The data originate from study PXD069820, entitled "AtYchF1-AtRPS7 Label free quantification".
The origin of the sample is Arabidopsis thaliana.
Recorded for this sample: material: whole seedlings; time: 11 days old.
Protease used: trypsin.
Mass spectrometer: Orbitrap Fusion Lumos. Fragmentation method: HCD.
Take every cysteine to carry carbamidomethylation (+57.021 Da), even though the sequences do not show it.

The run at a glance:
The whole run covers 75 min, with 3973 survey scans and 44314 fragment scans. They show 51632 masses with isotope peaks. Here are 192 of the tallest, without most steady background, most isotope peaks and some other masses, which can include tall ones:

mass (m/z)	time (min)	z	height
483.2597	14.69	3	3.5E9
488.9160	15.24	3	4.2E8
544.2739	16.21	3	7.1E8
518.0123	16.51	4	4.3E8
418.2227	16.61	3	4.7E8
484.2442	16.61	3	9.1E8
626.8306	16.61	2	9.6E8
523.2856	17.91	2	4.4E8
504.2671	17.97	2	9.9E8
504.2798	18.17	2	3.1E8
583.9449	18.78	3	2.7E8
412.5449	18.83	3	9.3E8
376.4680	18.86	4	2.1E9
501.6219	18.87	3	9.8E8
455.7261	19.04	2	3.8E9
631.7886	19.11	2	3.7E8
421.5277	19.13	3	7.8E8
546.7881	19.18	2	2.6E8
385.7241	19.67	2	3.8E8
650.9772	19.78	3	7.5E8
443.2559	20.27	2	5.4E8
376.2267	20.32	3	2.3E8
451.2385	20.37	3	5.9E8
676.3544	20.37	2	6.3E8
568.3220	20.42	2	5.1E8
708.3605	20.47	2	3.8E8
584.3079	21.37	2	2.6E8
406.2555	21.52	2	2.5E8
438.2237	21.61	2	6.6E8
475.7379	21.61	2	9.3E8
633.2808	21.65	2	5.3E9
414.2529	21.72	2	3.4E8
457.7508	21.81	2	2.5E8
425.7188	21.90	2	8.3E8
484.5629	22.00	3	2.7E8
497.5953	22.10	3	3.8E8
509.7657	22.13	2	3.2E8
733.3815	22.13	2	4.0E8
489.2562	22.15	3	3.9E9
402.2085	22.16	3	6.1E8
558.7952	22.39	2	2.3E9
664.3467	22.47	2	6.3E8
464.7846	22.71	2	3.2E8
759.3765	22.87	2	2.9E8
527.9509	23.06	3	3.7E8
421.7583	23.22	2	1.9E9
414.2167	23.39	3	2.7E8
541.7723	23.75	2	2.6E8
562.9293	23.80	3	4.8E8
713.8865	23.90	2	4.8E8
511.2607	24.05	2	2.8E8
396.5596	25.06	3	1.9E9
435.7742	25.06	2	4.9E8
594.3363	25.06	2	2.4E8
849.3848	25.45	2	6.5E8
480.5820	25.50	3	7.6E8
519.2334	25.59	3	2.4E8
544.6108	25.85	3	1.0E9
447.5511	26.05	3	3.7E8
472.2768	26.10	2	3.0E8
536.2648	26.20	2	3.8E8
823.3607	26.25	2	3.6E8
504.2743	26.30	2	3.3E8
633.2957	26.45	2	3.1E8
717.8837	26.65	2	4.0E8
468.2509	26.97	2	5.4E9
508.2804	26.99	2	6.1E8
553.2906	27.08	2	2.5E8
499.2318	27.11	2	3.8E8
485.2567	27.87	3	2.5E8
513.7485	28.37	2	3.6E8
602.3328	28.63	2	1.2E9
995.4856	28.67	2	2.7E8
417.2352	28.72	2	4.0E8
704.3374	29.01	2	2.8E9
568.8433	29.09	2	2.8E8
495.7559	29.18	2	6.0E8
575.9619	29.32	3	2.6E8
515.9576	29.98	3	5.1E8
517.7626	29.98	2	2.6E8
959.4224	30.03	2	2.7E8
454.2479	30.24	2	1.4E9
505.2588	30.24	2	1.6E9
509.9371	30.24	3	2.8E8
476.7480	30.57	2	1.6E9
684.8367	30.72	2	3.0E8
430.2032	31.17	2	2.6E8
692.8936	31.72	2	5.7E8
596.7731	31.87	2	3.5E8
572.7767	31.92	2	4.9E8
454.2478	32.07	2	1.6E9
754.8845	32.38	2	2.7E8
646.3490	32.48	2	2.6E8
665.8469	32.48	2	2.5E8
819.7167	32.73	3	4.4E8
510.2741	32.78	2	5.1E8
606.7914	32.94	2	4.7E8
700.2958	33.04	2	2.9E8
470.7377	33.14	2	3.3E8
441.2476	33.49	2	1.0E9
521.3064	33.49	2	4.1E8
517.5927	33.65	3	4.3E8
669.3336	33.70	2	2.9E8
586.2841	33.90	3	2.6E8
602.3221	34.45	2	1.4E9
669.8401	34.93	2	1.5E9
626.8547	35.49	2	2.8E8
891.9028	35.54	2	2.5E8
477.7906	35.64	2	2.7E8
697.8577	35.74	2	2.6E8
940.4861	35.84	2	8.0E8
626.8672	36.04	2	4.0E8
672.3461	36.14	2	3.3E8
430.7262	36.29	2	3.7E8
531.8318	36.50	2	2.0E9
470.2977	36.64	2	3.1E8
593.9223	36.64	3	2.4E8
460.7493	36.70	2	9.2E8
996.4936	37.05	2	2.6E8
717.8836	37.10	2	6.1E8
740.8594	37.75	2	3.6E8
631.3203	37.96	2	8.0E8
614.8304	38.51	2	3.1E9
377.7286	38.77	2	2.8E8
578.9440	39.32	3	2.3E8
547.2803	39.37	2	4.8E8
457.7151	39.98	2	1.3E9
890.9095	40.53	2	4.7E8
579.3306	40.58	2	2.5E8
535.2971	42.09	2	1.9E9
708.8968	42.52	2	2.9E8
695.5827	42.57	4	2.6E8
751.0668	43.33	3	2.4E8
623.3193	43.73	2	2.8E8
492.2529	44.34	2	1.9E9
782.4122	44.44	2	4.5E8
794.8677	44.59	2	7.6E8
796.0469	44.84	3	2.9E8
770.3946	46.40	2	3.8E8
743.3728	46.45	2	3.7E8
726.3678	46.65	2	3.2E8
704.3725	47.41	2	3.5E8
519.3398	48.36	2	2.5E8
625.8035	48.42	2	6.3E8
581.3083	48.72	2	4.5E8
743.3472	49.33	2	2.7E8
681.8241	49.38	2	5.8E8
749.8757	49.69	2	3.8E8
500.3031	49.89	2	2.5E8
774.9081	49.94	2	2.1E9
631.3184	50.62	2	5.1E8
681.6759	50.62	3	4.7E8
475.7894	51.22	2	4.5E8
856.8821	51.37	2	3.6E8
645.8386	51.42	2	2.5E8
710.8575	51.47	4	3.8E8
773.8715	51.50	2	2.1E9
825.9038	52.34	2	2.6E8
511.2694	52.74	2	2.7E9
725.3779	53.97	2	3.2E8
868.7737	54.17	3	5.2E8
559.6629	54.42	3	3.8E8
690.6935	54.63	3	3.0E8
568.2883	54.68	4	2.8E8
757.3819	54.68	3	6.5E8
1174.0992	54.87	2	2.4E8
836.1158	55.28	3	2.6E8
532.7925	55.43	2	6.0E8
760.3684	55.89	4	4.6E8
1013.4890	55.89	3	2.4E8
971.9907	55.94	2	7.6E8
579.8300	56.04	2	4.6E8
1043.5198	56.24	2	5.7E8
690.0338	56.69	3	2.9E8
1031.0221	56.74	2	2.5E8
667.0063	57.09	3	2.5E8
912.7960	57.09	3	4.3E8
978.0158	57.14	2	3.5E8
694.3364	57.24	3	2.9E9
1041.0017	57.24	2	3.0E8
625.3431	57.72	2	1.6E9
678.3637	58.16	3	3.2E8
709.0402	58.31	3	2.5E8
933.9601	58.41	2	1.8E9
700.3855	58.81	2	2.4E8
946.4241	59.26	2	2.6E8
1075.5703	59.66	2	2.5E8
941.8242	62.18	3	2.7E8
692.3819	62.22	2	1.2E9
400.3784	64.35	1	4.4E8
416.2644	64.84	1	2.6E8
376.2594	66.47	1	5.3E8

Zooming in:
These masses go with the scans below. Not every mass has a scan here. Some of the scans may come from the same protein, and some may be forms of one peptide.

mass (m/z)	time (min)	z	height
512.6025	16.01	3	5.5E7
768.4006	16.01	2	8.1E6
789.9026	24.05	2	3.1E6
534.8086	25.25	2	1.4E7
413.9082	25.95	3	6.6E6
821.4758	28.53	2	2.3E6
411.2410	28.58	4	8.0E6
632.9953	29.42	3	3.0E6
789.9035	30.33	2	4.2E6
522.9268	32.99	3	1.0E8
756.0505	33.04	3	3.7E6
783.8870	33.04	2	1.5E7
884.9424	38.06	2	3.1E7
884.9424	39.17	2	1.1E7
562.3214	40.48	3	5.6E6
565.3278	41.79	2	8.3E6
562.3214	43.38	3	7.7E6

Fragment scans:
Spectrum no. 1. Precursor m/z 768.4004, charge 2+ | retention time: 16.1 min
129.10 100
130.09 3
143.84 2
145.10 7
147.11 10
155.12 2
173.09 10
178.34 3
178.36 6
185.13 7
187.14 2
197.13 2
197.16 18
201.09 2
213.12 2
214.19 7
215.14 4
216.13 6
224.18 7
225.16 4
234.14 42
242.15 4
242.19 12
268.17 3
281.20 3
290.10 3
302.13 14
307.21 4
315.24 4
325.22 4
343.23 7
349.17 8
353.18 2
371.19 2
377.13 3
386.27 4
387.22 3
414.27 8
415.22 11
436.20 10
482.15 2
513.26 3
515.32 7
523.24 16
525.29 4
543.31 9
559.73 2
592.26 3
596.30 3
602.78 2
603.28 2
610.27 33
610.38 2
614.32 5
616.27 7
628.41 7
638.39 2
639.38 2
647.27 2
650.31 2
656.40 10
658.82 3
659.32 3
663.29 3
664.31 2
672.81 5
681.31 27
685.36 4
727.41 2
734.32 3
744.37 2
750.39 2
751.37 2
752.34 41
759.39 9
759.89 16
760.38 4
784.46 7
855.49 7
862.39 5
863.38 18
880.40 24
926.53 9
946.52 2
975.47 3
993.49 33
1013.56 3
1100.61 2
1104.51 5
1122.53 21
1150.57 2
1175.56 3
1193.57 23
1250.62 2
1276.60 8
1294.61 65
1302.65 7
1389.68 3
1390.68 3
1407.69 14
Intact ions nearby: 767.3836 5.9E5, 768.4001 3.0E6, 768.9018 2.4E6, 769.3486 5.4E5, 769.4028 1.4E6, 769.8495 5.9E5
Ion assignments: y1-H2O at 129.10, y1-NH3 at 130.09, TA-CO internal at 145.10, y1 at 147.11, TA internal at 173.09, IT-CO internal at 187.14, IT-H2O internal at 197.13, AE internal at 201.09, a2 at 214.19, IT internal at 215.14, y2-H2O at 216.13, b2-H2O at 224.18, b2-NH3 at 225.16, y2 at 234.14, LQ internal at 242.15, b2 at 242.19, SSD internal at 290.10, TAE internal at 302.13, a3 at 315.24, b3-H2O at 325.22, b3 at 343.23, y3 at 349.17, ELQ-H2O internal at 353.18, ELQ internal at 371.19, SSSD internal at 377.13, a4 at 386.27, b4 at 414.27, ITAE internal at 415.22, y4 at 436.20, a5 at 515.32, y5 at 523.24, b5 at 543.31, y6-H2O at 592.26, y6 at 610.27, a6 at 628.41, b6-H2O at 638.39, b6-NH3 at 639.38, b6 at 656.40, y7-H2O at 663.29, y7 at 681.31, y8 at 752.34, prec-H2O(2+) at 759.39, prec-NH3(2+) at 759.89, b7 at 784.46, b8 at 855.49, y9-H2O at 862.39, y9-NH3 at 863.38, y9 at 880.40, b9 at 926.53, y10-H2O at 975.47, y10 at 993.49, b10 at 1013.56, y11-H2O at 1104.51, y11 at 1122.53, y12-H2O at 1175.56, y12 at 1193.57, y13-H2O at 1276.60, y13 at 1294.61, b13 at 1302.65, b14 at 1389.68, y14-NH3 at 1390.68, y14 at 1407.69
Best hit: KITAELQAASSSDSK (firm)

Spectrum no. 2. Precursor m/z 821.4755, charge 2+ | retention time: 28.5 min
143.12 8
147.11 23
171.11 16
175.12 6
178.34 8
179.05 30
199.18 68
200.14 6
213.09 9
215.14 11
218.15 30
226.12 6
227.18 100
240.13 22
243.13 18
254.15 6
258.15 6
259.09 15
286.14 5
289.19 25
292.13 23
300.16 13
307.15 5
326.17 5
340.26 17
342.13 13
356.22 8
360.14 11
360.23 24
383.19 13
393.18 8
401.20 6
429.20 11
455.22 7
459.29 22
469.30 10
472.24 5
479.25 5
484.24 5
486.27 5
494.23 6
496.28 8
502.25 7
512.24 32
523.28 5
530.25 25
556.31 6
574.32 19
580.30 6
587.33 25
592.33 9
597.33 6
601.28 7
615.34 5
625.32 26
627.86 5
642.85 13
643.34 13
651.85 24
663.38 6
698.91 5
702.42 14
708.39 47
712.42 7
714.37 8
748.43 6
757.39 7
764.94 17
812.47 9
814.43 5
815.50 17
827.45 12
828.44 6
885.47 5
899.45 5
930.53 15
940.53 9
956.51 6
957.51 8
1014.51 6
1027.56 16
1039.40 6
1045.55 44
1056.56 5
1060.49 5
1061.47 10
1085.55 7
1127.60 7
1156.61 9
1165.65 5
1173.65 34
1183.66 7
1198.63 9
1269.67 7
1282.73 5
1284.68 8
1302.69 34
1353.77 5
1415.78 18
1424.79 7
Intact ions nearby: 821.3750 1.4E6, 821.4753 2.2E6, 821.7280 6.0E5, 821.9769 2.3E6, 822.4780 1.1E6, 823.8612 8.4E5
Ion assignments: VA-CO internal at 143.12, y1 at 147.11, VA internal at 171.11, a2 at 199.18, y2-H2O at 200.14, IE-CO internal at 215.14, y2 at 218.15, b2 at 227.18, EK-H2O internal at 240.13, IE internal at 243.13, EK internal at 258.15, DVA internal at 286.14, y3 at 289.19, b3 at 340.26, LIE internal at 356.22, y4 at 360.23, y5 at 459.29, b4 at 469.30, KDDL internal at 472.24, y10(2+) at 523.28, y6-H2O at 556.31, y6 at 574.32, y11(2+) at 587.33, b10(2+) at 592.33, y12-H2O(2+) at 642.85, y12-NH3(2+) at 643.34, y12(2+) at 651.85, y7 at 702.42, y13(2+) at 708.39, b6 at 712.42, b14(2+) at 748.43, y14(2+) at 764.94, prec-H2O(2+) at 812.47, y8 at 815.50, b7 at 827.45, y9 at 930.53, b8 at 940.53, y10 at 1045.55, b10-H2O at 1165.65, y11 at 1173.65, b10 at 1183.66, b11 at 1282.73, y12-H2O at 1284.68, y12 at 1302.69, b12 at 1353.77, y13 at 1415.78
Best hit: LLIEKDDLKDVAAAK (firm)

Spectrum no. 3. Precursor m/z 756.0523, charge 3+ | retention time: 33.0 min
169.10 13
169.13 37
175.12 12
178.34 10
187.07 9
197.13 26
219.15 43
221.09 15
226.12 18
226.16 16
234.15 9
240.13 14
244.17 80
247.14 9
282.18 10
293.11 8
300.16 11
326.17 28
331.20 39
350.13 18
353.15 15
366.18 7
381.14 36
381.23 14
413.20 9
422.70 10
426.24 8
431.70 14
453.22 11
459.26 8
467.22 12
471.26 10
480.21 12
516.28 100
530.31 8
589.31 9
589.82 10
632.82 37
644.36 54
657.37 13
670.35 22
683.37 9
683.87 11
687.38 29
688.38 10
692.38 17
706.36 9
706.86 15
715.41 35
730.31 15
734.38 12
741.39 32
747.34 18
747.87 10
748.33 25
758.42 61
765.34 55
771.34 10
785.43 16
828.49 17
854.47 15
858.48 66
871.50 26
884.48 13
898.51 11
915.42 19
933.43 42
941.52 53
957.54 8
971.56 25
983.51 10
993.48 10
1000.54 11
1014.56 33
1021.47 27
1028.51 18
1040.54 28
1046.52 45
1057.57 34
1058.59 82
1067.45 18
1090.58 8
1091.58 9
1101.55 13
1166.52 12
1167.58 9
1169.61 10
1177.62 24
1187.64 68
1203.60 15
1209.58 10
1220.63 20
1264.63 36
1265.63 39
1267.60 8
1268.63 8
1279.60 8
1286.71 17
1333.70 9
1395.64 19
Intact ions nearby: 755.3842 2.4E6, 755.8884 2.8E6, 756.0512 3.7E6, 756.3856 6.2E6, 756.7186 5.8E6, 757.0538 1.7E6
Ion assignments: y2-H2O at 226.16, b2-H2O at 240.13, y2 at 244.17, PAL internal at 282.18, GEL internal at 300.16, y3 at 331.20, YGE internal at 350.13, b7-H2O(2+) at 422.70, b7(2+) at 431.70, y4 at 459.26, b8(2+) at 467.22, y5 at 516.28, y6-NH3 at 670.35, y6 at 687.38, y7-NH3 at 741.39, b6-H2O at 747.34, y7 at 758.42, b6 at 765.34, y8 at 871.50, b8-H2O at 915.42, b8 at 933.43, y9-NH3 at 983.51, y9 at 1000.54, b9-H2O at 1028.51, y10-NH3 at 1040.54, b9 at 1046.52, y10 at 1057.57, y11-NH3 at 1203.60, b10 at 1209.58, y11 at 1220.63, y12 at 1333.70, b12 at 1395.64
Best hit: EKYETNPALYGELAK(carb)GQSPK (good)

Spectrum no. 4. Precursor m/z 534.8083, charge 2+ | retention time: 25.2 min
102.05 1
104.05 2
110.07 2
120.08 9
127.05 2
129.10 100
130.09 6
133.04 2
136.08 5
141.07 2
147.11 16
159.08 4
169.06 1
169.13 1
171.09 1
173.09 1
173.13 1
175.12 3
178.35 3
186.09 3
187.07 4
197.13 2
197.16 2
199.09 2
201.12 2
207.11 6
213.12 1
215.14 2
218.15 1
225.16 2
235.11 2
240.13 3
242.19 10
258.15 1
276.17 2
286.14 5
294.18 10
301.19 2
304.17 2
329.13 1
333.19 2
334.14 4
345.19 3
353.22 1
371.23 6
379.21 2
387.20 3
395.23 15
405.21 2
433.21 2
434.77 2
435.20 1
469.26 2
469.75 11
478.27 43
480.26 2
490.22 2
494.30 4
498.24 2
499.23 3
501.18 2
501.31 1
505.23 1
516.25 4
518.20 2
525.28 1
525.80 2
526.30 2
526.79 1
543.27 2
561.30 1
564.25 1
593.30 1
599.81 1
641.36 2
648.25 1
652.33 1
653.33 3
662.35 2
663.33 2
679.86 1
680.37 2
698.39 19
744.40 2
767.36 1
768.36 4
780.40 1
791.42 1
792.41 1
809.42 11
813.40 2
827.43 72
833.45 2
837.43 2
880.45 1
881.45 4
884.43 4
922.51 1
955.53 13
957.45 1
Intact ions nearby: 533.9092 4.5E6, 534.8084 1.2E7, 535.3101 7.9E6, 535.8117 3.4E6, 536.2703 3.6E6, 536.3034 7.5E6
Ion assignments: imm E at 102.05, imm F at 120.08, y1-H2O at 129.10, y1-NH3 at 130.09, y1 at 147.11, EG-CO internal at 159.08, EG-H2O internal at 169.06, VT-CO internal at 173.13, EG internal at 187.07, VT internal at 201.12, b2-NH3 at 225.16, KE-H2O internal at 240.13, b2 at 242.19, KE internal at 258.15, y2-H2O at 276.17, y2 at 294.18, GFV internal at 304.17, EGF internal at 334.14, b3-H2O at 353.22, b3 at 371.23, y3 at 395.23, y7-H2O(2+) at 405.21, EGFV internal at 433.21, y8-H2O(2+) at 469.26, y8-NH3(2+) at 469.75, y8(2+) at 478.27, y4 at 494.30, prec-H2O(2+) at 525.80, prec-NH3(2+) at 526.30, y5 at 641.36, y6 at 698.39, y7-H2O at 809.42, y7 at 827.43, b8 at 922.51, y8 at 955.53
Best hit: IKEGFVTFK (firm)

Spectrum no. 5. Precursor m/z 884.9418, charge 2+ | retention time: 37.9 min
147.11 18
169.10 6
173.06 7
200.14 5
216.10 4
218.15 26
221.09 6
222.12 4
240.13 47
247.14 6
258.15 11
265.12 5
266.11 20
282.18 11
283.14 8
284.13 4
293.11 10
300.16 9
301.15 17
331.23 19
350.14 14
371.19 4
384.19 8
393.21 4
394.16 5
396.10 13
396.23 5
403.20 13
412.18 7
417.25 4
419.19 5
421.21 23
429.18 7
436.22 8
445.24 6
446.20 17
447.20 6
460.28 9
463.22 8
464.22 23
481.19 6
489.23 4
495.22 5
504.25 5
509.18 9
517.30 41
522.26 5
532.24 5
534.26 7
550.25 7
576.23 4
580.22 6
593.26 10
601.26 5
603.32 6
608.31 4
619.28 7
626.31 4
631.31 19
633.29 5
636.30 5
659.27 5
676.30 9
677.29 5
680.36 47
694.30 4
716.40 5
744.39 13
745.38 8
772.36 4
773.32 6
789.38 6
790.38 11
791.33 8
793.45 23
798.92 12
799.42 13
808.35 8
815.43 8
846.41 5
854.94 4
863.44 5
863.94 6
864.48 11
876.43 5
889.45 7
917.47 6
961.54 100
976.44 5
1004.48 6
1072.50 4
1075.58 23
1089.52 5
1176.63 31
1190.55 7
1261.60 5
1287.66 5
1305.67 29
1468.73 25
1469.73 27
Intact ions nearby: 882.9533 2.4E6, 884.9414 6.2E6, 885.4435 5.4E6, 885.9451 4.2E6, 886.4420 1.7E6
Ion assignments: y1 at 147.11, PA internal at 169.10, b1 at 173.06, y2-H2O at 200.14, TN internal at 216.10, y2 at 218.15, YG internal at 221.09, YE-CO internal at 265.12, PAL internal at 282.18, b2-H2O at 283.14, b2-NH3 at 284.13, YE internal at 293.11, GEL internal at 300.16, b2 at 301.15, y3 at 331.23, YGE internal at 350.14, GELA internal at 371.19, TNPA internal at 384.19, YET internal at 394.16, NPAL internal at 396.23, KYE-H2O internal at 403.20, KYE internal at 421.21, a3 at 436.22, PALY internal at 445.24, b3-H2O at 446.20, y4 at 460.28, LYGE internal at 463.22, b3 at 464.22, y5 at 517.30, KYET internal at 522.26, b4-NH3 at 576.23, b4 at 593.26, PALYGE internal at 631.31, b5-H2O at 676.30, y6 at 680.36, b5 at 694.30, y7 at 793.45, y14(2+) at 798.92, y14(2+) M+1 at 799.42, b6 at 808.35, prec-NH3(2+) at 876.43, y9 at 961.54, b8 at 976.44, b9-NH3 at 1072.50, y10 at 1075.58, b9 at 1089.52, y11 at 1176.63, y12-H2O at 1287.66, y12 at 1305.67, y13 at 1468.73, y13 M+1 at 1469.73
Best hit: (carb)-EKYETNPALYGELAK (good)

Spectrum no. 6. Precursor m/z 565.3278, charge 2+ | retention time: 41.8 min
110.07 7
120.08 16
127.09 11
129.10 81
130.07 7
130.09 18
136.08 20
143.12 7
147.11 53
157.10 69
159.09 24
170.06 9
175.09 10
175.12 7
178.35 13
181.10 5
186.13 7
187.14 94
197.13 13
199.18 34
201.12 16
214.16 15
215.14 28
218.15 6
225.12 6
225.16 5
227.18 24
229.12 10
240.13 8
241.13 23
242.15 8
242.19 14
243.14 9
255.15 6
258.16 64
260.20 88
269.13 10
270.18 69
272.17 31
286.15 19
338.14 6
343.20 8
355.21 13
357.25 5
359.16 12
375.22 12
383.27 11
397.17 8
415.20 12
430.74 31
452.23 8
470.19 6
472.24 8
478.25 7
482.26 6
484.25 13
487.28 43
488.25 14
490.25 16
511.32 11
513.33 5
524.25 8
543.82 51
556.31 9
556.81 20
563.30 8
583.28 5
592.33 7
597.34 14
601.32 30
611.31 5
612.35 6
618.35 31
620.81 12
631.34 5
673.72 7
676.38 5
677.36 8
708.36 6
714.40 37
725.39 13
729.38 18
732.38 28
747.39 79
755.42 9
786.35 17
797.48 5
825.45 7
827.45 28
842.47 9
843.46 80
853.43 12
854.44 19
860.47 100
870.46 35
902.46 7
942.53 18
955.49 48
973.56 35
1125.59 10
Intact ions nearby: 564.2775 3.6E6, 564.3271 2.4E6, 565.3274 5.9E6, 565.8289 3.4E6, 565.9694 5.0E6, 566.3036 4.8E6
Ion assignments: a1 at 129.10, y1-NH3 at 130.09, y1 at 147.11, b1 at 157.10, LI-CO internal at 199.18, DL-CO internal at 201.12, IE-CO internal at 215.14, IE-H2O internal at 225.12, LI internal at 227.18, DL internal at 229.12, a2 at 242.19, IE internal at 243.14, y2 at 260.20, b2 at 270.18, KDD internal at 359.16, y3 at 375.22, b3 at 383.27, y7(2+) at 430.74, y4-H2O at 472.24, y8(2+) at 487.28, y4 at 490.25, prec-NH3(2+) at 556.81, y5-NH3 at 601.32, y5 at 618.35, y6-H2O at 729.38, y6 at 747.39, y7-H2O at 842.47, b7-NH3 at 853.43, y7 at 860.47, b7 at 870.46, y8 at 973.56
Best hit: (carb)-LLIEKDDLK (good)

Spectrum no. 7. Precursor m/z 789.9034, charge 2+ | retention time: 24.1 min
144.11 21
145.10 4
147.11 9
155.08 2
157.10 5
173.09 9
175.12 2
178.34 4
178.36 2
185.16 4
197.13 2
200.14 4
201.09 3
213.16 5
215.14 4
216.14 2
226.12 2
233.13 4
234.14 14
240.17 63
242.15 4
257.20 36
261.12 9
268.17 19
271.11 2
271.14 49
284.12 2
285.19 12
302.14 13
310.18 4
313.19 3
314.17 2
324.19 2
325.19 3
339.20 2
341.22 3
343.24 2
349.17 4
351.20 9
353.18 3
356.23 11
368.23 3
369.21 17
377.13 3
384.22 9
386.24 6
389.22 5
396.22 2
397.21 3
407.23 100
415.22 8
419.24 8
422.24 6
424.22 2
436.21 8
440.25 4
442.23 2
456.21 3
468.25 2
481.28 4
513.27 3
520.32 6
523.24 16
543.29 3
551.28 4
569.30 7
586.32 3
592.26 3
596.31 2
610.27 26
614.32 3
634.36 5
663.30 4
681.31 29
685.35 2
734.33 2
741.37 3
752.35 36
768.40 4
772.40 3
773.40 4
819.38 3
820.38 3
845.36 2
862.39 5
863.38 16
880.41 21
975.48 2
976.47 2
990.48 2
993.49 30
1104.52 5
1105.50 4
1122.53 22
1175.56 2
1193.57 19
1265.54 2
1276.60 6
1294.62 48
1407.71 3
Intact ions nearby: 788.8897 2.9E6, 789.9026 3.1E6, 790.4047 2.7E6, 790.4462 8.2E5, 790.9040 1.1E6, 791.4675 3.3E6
Relative to scan 1, the neutral mass is about 43.01 Da heavier. Recurring here: scan 1's y7, y8, y9, y10, y11, y12, y13 and y14. Shifted by that mass: that scan's b2 to 285.19, b3 to 386.24, b5 to 586.32.
Ion assignments: a1 at 144.11, TA-CO internal at 145.10, y1 at 147.11, TA-H2O internal at 155.08, TA internal at 173.09, IT-H2O internal at 197.13, AE internal at 201.09, IT internal at 215.14, y2-H2O at 216.14, y2 at 234.14, LQ internal at 242.15, a2 at 257.20, b2-NH3 at 268.17, QAA internal at 271.14, TAE-H2O internal at 284.12, b2 at 285.19, TAE internal at 302.14, LQA internal at 313.19, AEL internal at 314.17, y3 at 349.17, b3-H2O at 368.23, b3-NH3 at 369.21, SSSD internal at 377.13, LQAA internal at 384.22, b3 at 386.24, ITAE internal at 415.22, y4 at 436.21, b4-NH3 at 440.25, y5 at 523.24, b5-NH3 at 569.30, b5 at 586.32, y6-H2O at 592.26, y6 at 610.27, y7-H2O at 663.30, y7 at 681.31, y8-H2O at 734.33, y8 at 752.35, y9-H2O at 862.39, y9-NH3 at 863.38, y9 at 880.41, y10-H2O at 975.48, y10-NH3 at 976.47, y10 at 993.49, y11-H2O at 1104.52, y11-NH3 at 1105.50, y11 at 1122.53, y12-H2O at 1175.56, y12 at 1193.57, y13-H2O at 1276.60, y13 at 1294.62, y14 at 1407.71
Best hit: K(carb)ITAELQAASSSDSK (good)

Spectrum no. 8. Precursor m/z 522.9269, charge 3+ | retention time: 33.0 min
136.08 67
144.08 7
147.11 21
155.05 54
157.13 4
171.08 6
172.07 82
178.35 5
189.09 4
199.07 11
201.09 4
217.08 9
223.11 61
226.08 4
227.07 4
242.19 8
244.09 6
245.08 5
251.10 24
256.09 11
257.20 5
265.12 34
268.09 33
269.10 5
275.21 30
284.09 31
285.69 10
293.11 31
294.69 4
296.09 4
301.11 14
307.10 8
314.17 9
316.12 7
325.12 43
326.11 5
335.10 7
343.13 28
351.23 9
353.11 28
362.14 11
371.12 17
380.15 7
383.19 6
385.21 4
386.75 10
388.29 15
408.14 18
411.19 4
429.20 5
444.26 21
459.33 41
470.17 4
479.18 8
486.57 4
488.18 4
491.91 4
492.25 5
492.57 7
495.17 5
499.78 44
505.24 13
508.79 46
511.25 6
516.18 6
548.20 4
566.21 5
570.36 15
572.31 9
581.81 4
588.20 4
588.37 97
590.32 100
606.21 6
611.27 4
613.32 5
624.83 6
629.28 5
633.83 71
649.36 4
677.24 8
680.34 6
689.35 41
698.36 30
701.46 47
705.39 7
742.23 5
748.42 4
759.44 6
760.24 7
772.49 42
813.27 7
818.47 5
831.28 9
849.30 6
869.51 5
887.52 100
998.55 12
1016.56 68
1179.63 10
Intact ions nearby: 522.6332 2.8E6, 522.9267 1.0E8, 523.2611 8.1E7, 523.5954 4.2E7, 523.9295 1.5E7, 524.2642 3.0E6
Ion assignments: imm Y at 136.08, a2 at 144.08, y1 at 147.11, b2-NH3 at 155.05, b2 at 172.07, ES-CO internal at 189.09, ES-H2O internal at 199.07, EA internal at 201.09, ES internal at 217.08, SY-CO internal at 223.11, NE-H2O internal at 226.08, ED-H2O internal at 227.07, LK internal at 242.19, NE internal at 244.09, ED internal at 245.08, SY internal at 251.10, y2-H2O at 257.20, YE-CO internal at 265.12, y2 at 275.21, b3-NH3 at 284.09, y5-H2O(2+) at 285.69, YE internal at 293.11, y5(2+) at 294.69, b3 at 301.11, AIE internal at 314.17, y6(2+) at 351.23, ESY-H2O internal at 362.14, b4-NH3 at 371.12, ESY internal at 380.15, AIEA internal at 385.21, y7(2+) at 386.75, y3 at 388.29, YED internal at 408.14, EDAI internal at 429.20, y8(2+) at 444.26, y4 at 459.33, YEDA internal at 479.18, SYED internal at 495.17, y9-H2O(2+) at 499.78, y9(2+) at 508.79, y5-H2O at 570.36, y10-NH3(2+) at 581.81, y5 at 588.37, y10(2+) at 590.32, y11-H2O(2+) at 624.83, y11(2+) at 633.83, y12-H2O(2+) at 689.35, y12(2+) at 698.36, y6 at 701.46, y7 at 772.49, b8-NH3 at 849.30, y8-H2O at 869.51, y8 at 887.52, y9-H2O at 998.55, y9 at 1016.56, y10 at 1179.63
Best hit: GNESYEDAIEALKK (firm)

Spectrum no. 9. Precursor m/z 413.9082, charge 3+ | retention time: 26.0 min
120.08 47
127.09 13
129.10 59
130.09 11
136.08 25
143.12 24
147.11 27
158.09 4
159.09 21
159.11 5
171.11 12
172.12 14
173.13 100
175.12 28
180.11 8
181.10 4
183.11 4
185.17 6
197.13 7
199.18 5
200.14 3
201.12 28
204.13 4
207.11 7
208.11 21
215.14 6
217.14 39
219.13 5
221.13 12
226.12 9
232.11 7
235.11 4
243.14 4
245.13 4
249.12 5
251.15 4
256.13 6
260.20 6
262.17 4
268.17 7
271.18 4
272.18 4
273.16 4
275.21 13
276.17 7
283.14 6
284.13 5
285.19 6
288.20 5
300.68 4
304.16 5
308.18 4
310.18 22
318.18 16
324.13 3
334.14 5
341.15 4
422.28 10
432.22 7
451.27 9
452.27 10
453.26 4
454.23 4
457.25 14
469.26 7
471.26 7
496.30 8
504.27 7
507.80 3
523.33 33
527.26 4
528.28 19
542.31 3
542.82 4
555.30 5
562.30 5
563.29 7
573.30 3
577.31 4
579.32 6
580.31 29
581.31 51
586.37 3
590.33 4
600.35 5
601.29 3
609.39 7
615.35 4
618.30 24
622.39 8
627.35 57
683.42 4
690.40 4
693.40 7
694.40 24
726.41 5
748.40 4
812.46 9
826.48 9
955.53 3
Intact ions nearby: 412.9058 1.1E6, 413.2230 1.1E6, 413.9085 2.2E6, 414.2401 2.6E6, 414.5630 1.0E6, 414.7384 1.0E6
Ion assignments: imm F at 120.08, a1 at 129.10, y1-NH3 at 130.09, y1 at 147.11, y4(2+) at 262.17, b2-NH3 at 268.17, y2 at 275.21, b2 at 285.19, EGF internal at 334.14, y3 at 422.28, b4-NH3 at 454.23, y8-H2O(2+) at 469.26, b4 at 471.26, y4 at 523.33, y9(2+) at 542.31, y9(2+) M+1 at 542.82, y5 at 622.39, y7 at 826.48, y8 at 955.53
Best hit: (carb)-IKEGFVTFKK (fair)

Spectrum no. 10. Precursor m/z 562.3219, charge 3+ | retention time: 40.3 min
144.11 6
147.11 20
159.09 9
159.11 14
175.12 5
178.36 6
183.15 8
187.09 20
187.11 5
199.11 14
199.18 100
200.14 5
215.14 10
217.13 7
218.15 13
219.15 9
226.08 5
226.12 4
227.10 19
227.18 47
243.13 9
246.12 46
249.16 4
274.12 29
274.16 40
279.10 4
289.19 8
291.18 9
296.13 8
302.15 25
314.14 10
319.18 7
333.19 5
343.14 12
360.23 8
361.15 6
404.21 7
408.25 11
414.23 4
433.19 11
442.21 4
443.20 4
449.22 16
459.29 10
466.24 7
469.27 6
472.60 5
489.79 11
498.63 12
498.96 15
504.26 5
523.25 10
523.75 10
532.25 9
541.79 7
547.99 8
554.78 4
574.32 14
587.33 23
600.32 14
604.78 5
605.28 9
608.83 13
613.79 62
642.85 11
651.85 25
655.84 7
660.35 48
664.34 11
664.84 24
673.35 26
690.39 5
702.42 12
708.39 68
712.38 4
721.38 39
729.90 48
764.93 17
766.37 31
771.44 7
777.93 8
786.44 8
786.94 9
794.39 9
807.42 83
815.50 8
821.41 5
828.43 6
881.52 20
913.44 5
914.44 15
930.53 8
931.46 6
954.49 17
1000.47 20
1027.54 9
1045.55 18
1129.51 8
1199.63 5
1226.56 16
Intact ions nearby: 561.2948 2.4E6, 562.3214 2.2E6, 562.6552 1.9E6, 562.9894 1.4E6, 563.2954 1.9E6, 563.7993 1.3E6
Relative to scan 2, this peptide measures about 43.01 Da heavier. The peaks in common include that scan's y3, y4, y5, y6, y7, y8, y9 and y10. Shifted by that mass, divided by the ion's charge: scan 2's y11(2+) to 608.83, y12(2+) to 673.35, y13(2+) to 729.90, y14(2+) to 786.44.
Ion assignments: y1 at 147.11, a2 at 199.18, y2-H2O at 200.14, y2 at 218.15, b2 at 227.18, y3 at 289.19, y4 at 360.23, y8(2+) at 408.25, y5 at 459.29, y6 at 574.32, y11-NH3(2+) at 600.32, y11(2+) at 608.83, y12-NH3(2+) at 664.84, y12(2+) at 673.35, y7 at 702.42, y13-NH3(2+) at 721.38, y13(2+) at 729.90, y14-NH3(2+) at 777.93, y14(2+) at 786.44, y14(2+) M+1 at 786.94, y8 at 815.50, y9 at 930.53, y10-H2O at 1027.54, y10 at 1045.55, y11-NH3 at 1199.63
Best hit: LLIEK(carb)DDLKDVAAAK (good)

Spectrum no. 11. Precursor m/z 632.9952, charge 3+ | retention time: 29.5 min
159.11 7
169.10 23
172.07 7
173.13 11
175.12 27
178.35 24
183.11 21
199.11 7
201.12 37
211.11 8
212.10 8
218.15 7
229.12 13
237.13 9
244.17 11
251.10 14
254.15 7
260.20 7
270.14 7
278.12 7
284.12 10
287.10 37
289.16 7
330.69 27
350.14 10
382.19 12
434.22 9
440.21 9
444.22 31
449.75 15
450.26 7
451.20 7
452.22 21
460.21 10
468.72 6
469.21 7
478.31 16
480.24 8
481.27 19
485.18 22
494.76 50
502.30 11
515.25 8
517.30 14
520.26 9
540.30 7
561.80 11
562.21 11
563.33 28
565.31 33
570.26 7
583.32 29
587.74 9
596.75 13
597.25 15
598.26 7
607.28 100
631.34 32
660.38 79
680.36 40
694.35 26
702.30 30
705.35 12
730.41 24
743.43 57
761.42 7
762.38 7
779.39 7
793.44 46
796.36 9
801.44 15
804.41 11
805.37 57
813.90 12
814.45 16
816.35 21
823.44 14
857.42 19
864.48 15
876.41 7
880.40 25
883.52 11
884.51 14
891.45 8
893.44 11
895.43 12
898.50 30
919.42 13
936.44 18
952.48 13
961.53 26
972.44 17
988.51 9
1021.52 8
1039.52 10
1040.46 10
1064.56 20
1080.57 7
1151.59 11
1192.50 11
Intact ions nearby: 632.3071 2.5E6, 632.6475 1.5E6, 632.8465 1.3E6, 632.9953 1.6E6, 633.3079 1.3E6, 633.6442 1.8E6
Ion assignments: y2-NH3 at 201.12, y2 at 218.15, b2-NH3 at 284.12, b7-NH3(2+) at 460.21, b7(2+) at 468.72, y9(2+) at 481.27, y5 at 517.30, y6 at 680.36, y7 at 793.44, b6-NH3 at 805.37, y8 at 864.48, b7-NH3 at 919.42, b7 at 936.44, y9 at 961.53
Best hit: (carb)-KEKYETNPALYGELAK (speculative); or K(carb)EKYETNPALYGELAK (speculative)

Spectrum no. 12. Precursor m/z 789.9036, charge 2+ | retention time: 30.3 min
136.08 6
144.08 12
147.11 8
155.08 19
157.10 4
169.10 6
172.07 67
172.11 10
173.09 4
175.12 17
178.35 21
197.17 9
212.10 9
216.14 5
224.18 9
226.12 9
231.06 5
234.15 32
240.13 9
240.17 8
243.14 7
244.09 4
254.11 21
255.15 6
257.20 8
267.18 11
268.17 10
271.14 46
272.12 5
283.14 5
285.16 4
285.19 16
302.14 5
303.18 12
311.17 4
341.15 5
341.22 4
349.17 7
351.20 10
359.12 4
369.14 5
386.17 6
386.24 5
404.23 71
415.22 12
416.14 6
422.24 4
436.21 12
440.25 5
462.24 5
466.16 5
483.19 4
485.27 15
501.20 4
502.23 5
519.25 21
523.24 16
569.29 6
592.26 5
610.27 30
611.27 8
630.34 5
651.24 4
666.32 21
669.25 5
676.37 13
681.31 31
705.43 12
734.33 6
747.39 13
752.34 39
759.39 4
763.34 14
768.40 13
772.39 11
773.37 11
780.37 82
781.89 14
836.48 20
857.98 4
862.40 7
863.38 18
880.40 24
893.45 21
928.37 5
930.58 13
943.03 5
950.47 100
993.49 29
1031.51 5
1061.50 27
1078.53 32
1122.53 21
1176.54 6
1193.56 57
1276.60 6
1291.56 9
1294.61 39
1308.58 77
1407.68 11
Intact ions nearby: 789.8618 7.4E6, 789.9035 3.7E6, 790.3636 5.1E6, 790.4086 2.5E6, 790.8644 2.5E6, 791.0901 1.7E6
Same precursor as scan 7, but 6 min later. A modification may sit on another residue here, which would move the fragments between the two sites. The peaks in common include that scan's y6, y7, y8, y9, y10, y11, y12 and y13.
Ion assignments: y1 at 147.11, b1 at 172.11, y2-H2O at 216.14, y2 at 234.15, a2 at 257.20, b2-H2O at 267.18, b2-NH3 at 268.17, QAA internal at 271.14, b2 at 285.19, TAE internal at 302.14, y3 at 349.17, b3 at 386.24, ITAE internal at 415.22, y4 at 436.21, b4-NH3 at 440.25, b9(2+) at 485.27, y5 at 523.24, b5-NH3 at 569.29, y6-H2O at 592.26, y6 at 610.27, y7 at 681.31, y8-H2O at 734.33, y8 at 752.34, y9-H2O at 862.40, y9-NH3 at 863.38, y9 at 880.40, y10 at 993.49, y11 at 1122.53, y12-NH3 at 1176.54, y12 at 1193.56, y13-H2O at 1276.60, y13 at 1294.61
Best hit: (carb)-KITAELQAASSSDSK (fair); or K(carb)ITAELQAASSSDSK (speculative)

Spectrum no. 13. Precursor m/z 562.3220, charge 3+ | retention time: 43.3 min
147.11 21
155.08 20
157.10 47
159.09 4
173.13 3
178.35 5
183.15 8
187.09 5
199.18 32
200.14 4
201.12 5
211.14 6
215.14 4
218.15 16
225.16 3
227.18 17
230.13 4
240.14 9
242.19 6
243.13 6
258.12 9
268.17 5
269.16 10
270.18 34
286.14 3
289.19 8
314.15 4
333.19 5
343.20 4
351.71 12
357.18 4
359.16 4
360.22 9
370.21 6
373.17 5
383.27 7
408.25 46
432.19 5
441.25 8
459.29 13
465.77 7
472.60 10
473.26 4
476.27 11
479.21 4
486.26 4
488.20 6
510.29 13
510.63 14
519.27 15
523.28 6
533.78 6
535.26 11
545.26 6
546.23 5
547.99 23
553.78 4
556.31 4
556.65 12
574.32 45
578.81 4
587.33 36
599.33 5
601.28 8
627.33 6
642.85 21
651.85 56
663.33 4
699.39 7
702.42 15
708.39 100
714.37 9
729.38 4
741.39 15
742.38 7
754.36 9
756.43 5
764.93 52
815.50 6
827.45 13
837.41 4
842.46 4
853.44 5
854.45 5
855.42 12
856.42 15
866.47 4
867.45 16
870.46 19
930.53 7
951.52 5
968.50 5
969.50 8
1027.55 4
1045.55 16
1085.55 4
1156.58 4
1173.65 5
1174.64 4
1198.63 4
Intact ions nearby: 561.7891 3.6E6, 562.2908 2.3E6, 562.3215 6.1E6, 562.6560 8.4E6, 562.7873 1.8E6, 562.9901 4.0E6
Same precursor as scan 10, but 3 min later. A modification may sit on another residue here, which would move the fragments between the two sites. Shared peaks include that scan's y4, y5, y6, y7, y8, y8(2+), y9 and y10.
Ion assignments: y1 at 147.11, b1 at 157.10, LI-CO internal at 199.18, y2-H2O at 200.14, y2-NH3 at 201.12, IE-CO internal at 215.14, y2 at 218.15, LI internal at 227.18, a2 at 242.19, IE internal at 243.13, b2 at 270.18, DVA internal at 286.14, y3 at 289.19, y4-NH3 at 343.20, y7(2+) at 351.71, DVAA internal at 357.18, KDD internal at 359.16, y4 at 360.22, EKD internal at 373.17, b3 at 383.27, y8(2+) at 408.25, y5 at 459.29, y9(2+) at 465.77, y13(3+) at 472.60, IEKD internal at 486.26, y14(3+) at 510.29, y14(3+) M+1 at 510.63, y10(2+) at 523.28, prec-NH3(3+) at 556.65, y6 at 574.32, y11-NH3(2+) at 578.81, y11(2+) at 587.33, y12-H2O(2+) at 642.85, y12(2+) at 651.85, y13-H2O(2+) at 699.39, y7 at 702.42, y13(2+) at 708.39, y14-NH3(2+) at 756.43, y14(2+) at 764.93, y8 at 815.50, a7 at 842.46, b7-NH3 at 853.44, b7 at 870.46, y9 at 930.53, y10-H2O at 1027.55, y10 at 1045.55, y11 at 1173.65
Best hit: (carb)-LLIEKDDLKDVAAAK (good)

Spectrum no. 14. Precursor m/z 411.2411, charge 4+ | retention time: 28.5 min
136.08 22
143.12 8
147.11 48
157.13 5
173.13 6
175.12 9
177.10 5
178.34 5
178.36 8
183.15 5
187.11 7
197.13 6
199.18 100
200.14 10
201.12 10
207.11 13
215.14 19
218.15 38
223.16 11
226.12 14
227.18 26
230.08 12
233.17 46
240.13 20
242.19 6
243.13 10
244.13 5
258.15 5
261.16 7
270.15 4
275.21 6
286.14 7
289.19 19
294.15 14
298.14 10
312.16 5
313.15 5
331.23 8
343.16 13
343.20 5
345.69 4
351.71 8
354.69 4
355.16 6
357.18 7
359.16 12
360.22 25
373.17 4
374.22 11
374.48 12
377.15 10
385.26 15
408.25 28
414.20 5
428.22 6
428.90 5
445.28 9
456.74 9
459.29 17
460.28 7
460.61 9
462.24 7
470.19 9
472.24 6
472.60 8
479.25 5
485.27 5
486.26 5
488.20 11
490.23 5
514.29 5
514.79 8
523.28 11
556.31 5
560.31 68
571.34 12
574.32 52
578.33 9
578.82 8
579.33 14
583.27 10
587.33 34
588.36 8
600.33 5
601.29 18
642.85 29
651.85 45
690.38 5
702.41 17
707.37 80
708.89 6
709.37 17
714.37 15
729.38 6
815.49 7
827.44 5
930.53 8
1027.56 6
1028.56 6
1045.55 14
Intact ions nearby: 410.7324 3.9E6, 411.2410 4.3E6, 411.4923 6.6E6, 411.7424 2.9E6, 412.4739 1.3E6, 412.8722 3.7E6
Same neutral mass as scan 2, in a different charge state and at about the same time. Shared peaks include that scan's y6, y7, y8, y9, y10, y10(2+), y11(2+) and y12(2+).
Ion assignments: y1 at 147.11, a2 at 199.18, y2-H2O at 200.14, y2-NH3 at 201.12, IE-CO internal at 215.14, y2 at 218.15, b2 at 227.18, EK-H2O internal at 240.13, LK internal at 242.19, IE internal at 243.13, KD internal at 244.13, EK internal at 258.15, DVA internal at 286.14, y3 at 289.19, y4-NH3 at 343.20, y7(2+) at 351.71, EKD-H2O internal at 355.16, DVAA internal at 357.18, KDD internal at 359.16, y4 at 360.22, EKD internal at 373.17, y8(2+) at 408.25, y5 at 459.29, KDDL internal at 472.24, y13(3+) at 472.60, EKDD internal at 488.20, y10(2+) at 523.28, y6-H2O at 556.31, y6 at 574.32, y11-H2O(2+) at 578.33, y11(2+) at 587.33, y12-H2O(2+) at 642.85, y12(2+) at 651.85, y7 at 702.41, y8 at 815.49, y9 at 930.53, y10 at 1045.55
Best hit: LLIEKDDLKDVAAAK (firm)

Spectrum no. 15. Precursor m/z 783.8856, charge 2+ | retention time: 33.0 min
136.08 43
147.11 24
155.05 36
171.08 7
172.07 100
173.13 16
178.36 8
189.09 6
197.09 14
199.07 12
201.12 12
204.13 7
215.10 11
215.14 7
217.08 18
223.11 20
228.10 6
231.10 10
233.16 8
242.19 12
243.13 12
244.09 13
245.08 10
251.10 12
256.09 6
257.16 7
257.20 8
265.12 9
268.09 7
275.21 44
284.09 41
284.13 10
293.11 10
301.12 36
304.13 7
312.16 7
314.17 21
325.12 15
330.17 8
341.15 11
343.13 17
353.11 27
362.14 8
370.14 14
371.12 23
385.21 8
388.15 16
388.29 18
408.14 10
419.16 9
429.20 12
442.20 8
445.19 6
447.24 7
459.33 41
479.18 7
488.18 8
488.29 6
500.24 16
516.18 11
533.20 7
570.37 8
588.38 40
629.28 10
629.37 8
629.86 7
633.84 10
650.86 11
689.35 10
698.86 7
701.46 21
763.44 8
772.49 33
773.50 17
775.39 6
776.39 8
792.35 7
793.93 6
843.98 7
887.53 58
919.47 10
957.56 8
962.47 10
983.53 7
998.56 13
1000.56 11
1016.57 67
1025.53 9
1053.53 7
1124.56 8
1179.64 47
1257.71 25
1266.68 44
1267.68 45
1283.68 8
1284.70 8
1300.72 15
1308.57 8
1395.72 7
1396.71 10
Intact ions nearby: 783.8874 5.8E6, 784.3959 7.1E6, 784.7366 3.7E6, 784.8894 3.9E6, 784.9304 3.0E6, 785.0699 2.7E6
The same neutral mass as scan 8, in a different charge state and at about the same time. Recurring here: scan 8's y4, y5, y6, y7, y8, y9, y10 and y11(2+).
Ion assignments: imm Y at 136.08, y1 at 147.11, b2-NH3 at 155.05, b2 at 172.07, ES-CO internal at 189.09, ES-H2O internal at 199.07, IE-CO internal at 215.14, ES internal at 217.08, SY-CO internal at 223.11, LK internal at 242.19, IE internal at 243.13, NE internal at 244.09, ED internal at 245.08, SY internal at 251.10, y2-H2O at 257.20, YE-CO internal at 265.12, y2 at 275.21, b3-NH3 at 284.09, YE internal at 293.11, b3 at 301.12, AIE internal at 314.17, b4-H2O at 370.14, b4-NH3 at 371.12, AIEA internal at 385.21, b4 at 388.15, y3 at 388.29, YED internal at 408.14, EDAI internal at 429.20, y4 at 459.33, YEDA internal at 479.18, b5-H2O at 533.20, y5-H2O at 570.37, y5 at 588.38, y11(2+) at 633.84, y12-H2O(2+) at 689.35, y6 at 701.46, y7 at 772.49, prec-NH3(2+) at 775.39, y8 at 887.53, y9-H2O at 998.56, y9 at 1016.57, y10 at 1179.64, y11 at 1266.68, y11 M+1 at 1267.68, y12 at 1395.72, y12 M+1 at 1396.71
Best hit: GNESYEDAIEALKK (firm)

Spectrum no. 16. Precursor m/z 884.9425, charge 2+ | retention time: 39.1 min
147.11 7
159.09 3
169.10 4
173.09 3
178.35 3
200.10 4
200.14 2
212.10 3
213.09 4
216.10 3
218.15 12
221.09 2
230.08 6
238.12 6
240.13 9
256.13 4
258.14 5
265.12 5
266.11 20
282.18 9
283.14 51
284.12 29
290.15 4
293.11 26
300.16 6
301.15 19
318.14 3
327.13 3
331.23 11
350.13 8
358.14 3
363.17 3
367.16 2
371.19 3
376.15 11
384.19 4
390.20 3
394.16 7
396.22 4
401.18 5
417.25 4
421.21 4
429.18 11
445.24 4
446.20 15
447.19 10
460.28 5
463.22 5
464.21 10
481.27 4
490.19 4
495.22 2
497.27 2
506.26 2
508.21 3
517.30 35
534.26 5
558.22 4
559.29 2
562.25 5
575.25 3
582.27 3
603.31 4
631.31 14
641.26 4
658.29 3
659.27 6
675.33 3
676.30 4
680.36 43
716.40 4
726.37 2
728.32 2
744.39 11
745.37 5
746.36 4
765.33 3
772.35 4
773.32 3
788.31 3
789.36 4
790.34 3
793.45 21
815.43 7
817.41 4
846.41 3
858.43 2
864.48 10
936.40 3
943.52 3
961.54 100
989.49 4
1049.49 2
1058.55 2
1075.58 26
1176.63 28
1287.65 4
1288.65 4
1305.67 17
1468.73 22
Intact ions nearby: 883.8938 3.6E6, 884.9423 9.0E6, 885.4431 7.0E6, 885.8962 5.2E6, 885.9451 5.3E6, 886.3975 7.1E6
The same precursor as scan 5. A modification may sit on another residue here, which would move the fragments between the two sites. Recurring here: that scan's y5, y6, y7, y9, y10, y11, y12 and y13.
Ion assignments: y1 at 147.11, PA internal at 169.10, y2-H2O at 200.14, NP internal at 212.10, TN internal at 216.10, y2 at 218.15, YG internal at 221.09, YE-CO internal at 265.12, PAL internal at 282.18, b2-H2O at 283.14, b2-NH3 at 284.12, YE internal at 293.11, GEL internal at 300.16, b2 at 301.15, y3 at 331.23, YGE internal at 350.13, GELA internal at 371.19, YET-H2O internal at 376.15, TNPA internal at 384.19, YET internal at 394.16, NPAL internal at 396.22, PALY internal at 445.24, b3-H2O at 446.20, b3-NH3 at 447.19, y4 at 460.28, LYGE internal at 463.22, b3 at 464.21, y9(2+) at 481.27, YETN internal at 508.21, y5 at 517.30, b4-H2O at 575.25, PALYGE internal at 631.31, b5-H2O at 676.30, y6 at 680.36, b6-H2O at 790.34, y7 at 793.45, y8 at 864.48, y9-H2O at 943.52, y9 at 961.54, y10-NH3 at 1058.55, y10 at 1075.58, y11 at 1176.63, y12-H2O at 1287.65, y12-NH3 at 1288.65, y12 at 1305.67, y13 at 1468.73
Best hit: EK(carb)YETNPALYGELAK (good)

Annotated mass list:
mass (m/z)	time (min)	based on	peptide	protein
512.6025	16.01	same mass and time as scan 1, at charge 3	KITAELQAASSSDSK	BCA2
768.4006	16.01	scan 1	KITAELQAASSSDSK	BCA2
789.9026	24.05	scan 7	K(carb)ITAELQAASSSDSK	BCA2
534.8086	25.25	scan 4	IKEGFVTFK	BCA2
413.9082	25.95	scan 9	(carb)-IKEGFVTFKK (uncertain)	BCA2, if the peptide is right
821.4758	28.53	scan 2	LLIEKDDLKDVAAAK	BCA2
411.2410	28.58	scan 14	LLIEKDDLKDVAAAK	BCA2
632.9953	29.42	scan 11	(carb)-KEKYETNPALYGELAK (only a guess)	BCA2 (or a close relative), if the peptide is right
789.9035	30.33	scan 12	(carb)-KITAELQAASSSDSK (site uncertain)	BCA2
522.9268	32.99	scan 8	GNESYEDAIEALKK	BCA2
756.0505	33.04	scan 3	EKYETNPALYGELAK(carb)GQSPK	BCA2 (or a close relative)
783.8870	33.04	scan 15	GNESYEDAIEALKK	BCA2
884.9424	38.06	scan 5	(carb)-EKYETNPALYGELAK	BCA2 (or a close relative)
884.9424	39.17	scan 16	EK(carb)YETNPALYGELAK	BCA2 (or a close relative)
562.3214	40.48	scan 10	LLIEK(carb)DDLKDVAAAK	BCA2
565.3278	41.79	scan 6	(carb)-LLIEKDDLK	BCA2
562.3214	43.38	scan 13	(carb)-LLIEKDDLKDVAAAK	BCA2

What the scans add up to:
- Scans 1, 2, 3, 4, 5, 6, 7, 8, 10, 12, 13, 14, 15 and 16: 7 peptides of Beta carbonic anhydrase 2, chloroplastic (BCA2, P42737). These scans cover residues 74-102, 105-119, 127-135 and 137-156 of its 331 residues. 2 of the peptides could also come from a close relative. Scans 9 and 11 may belong here too.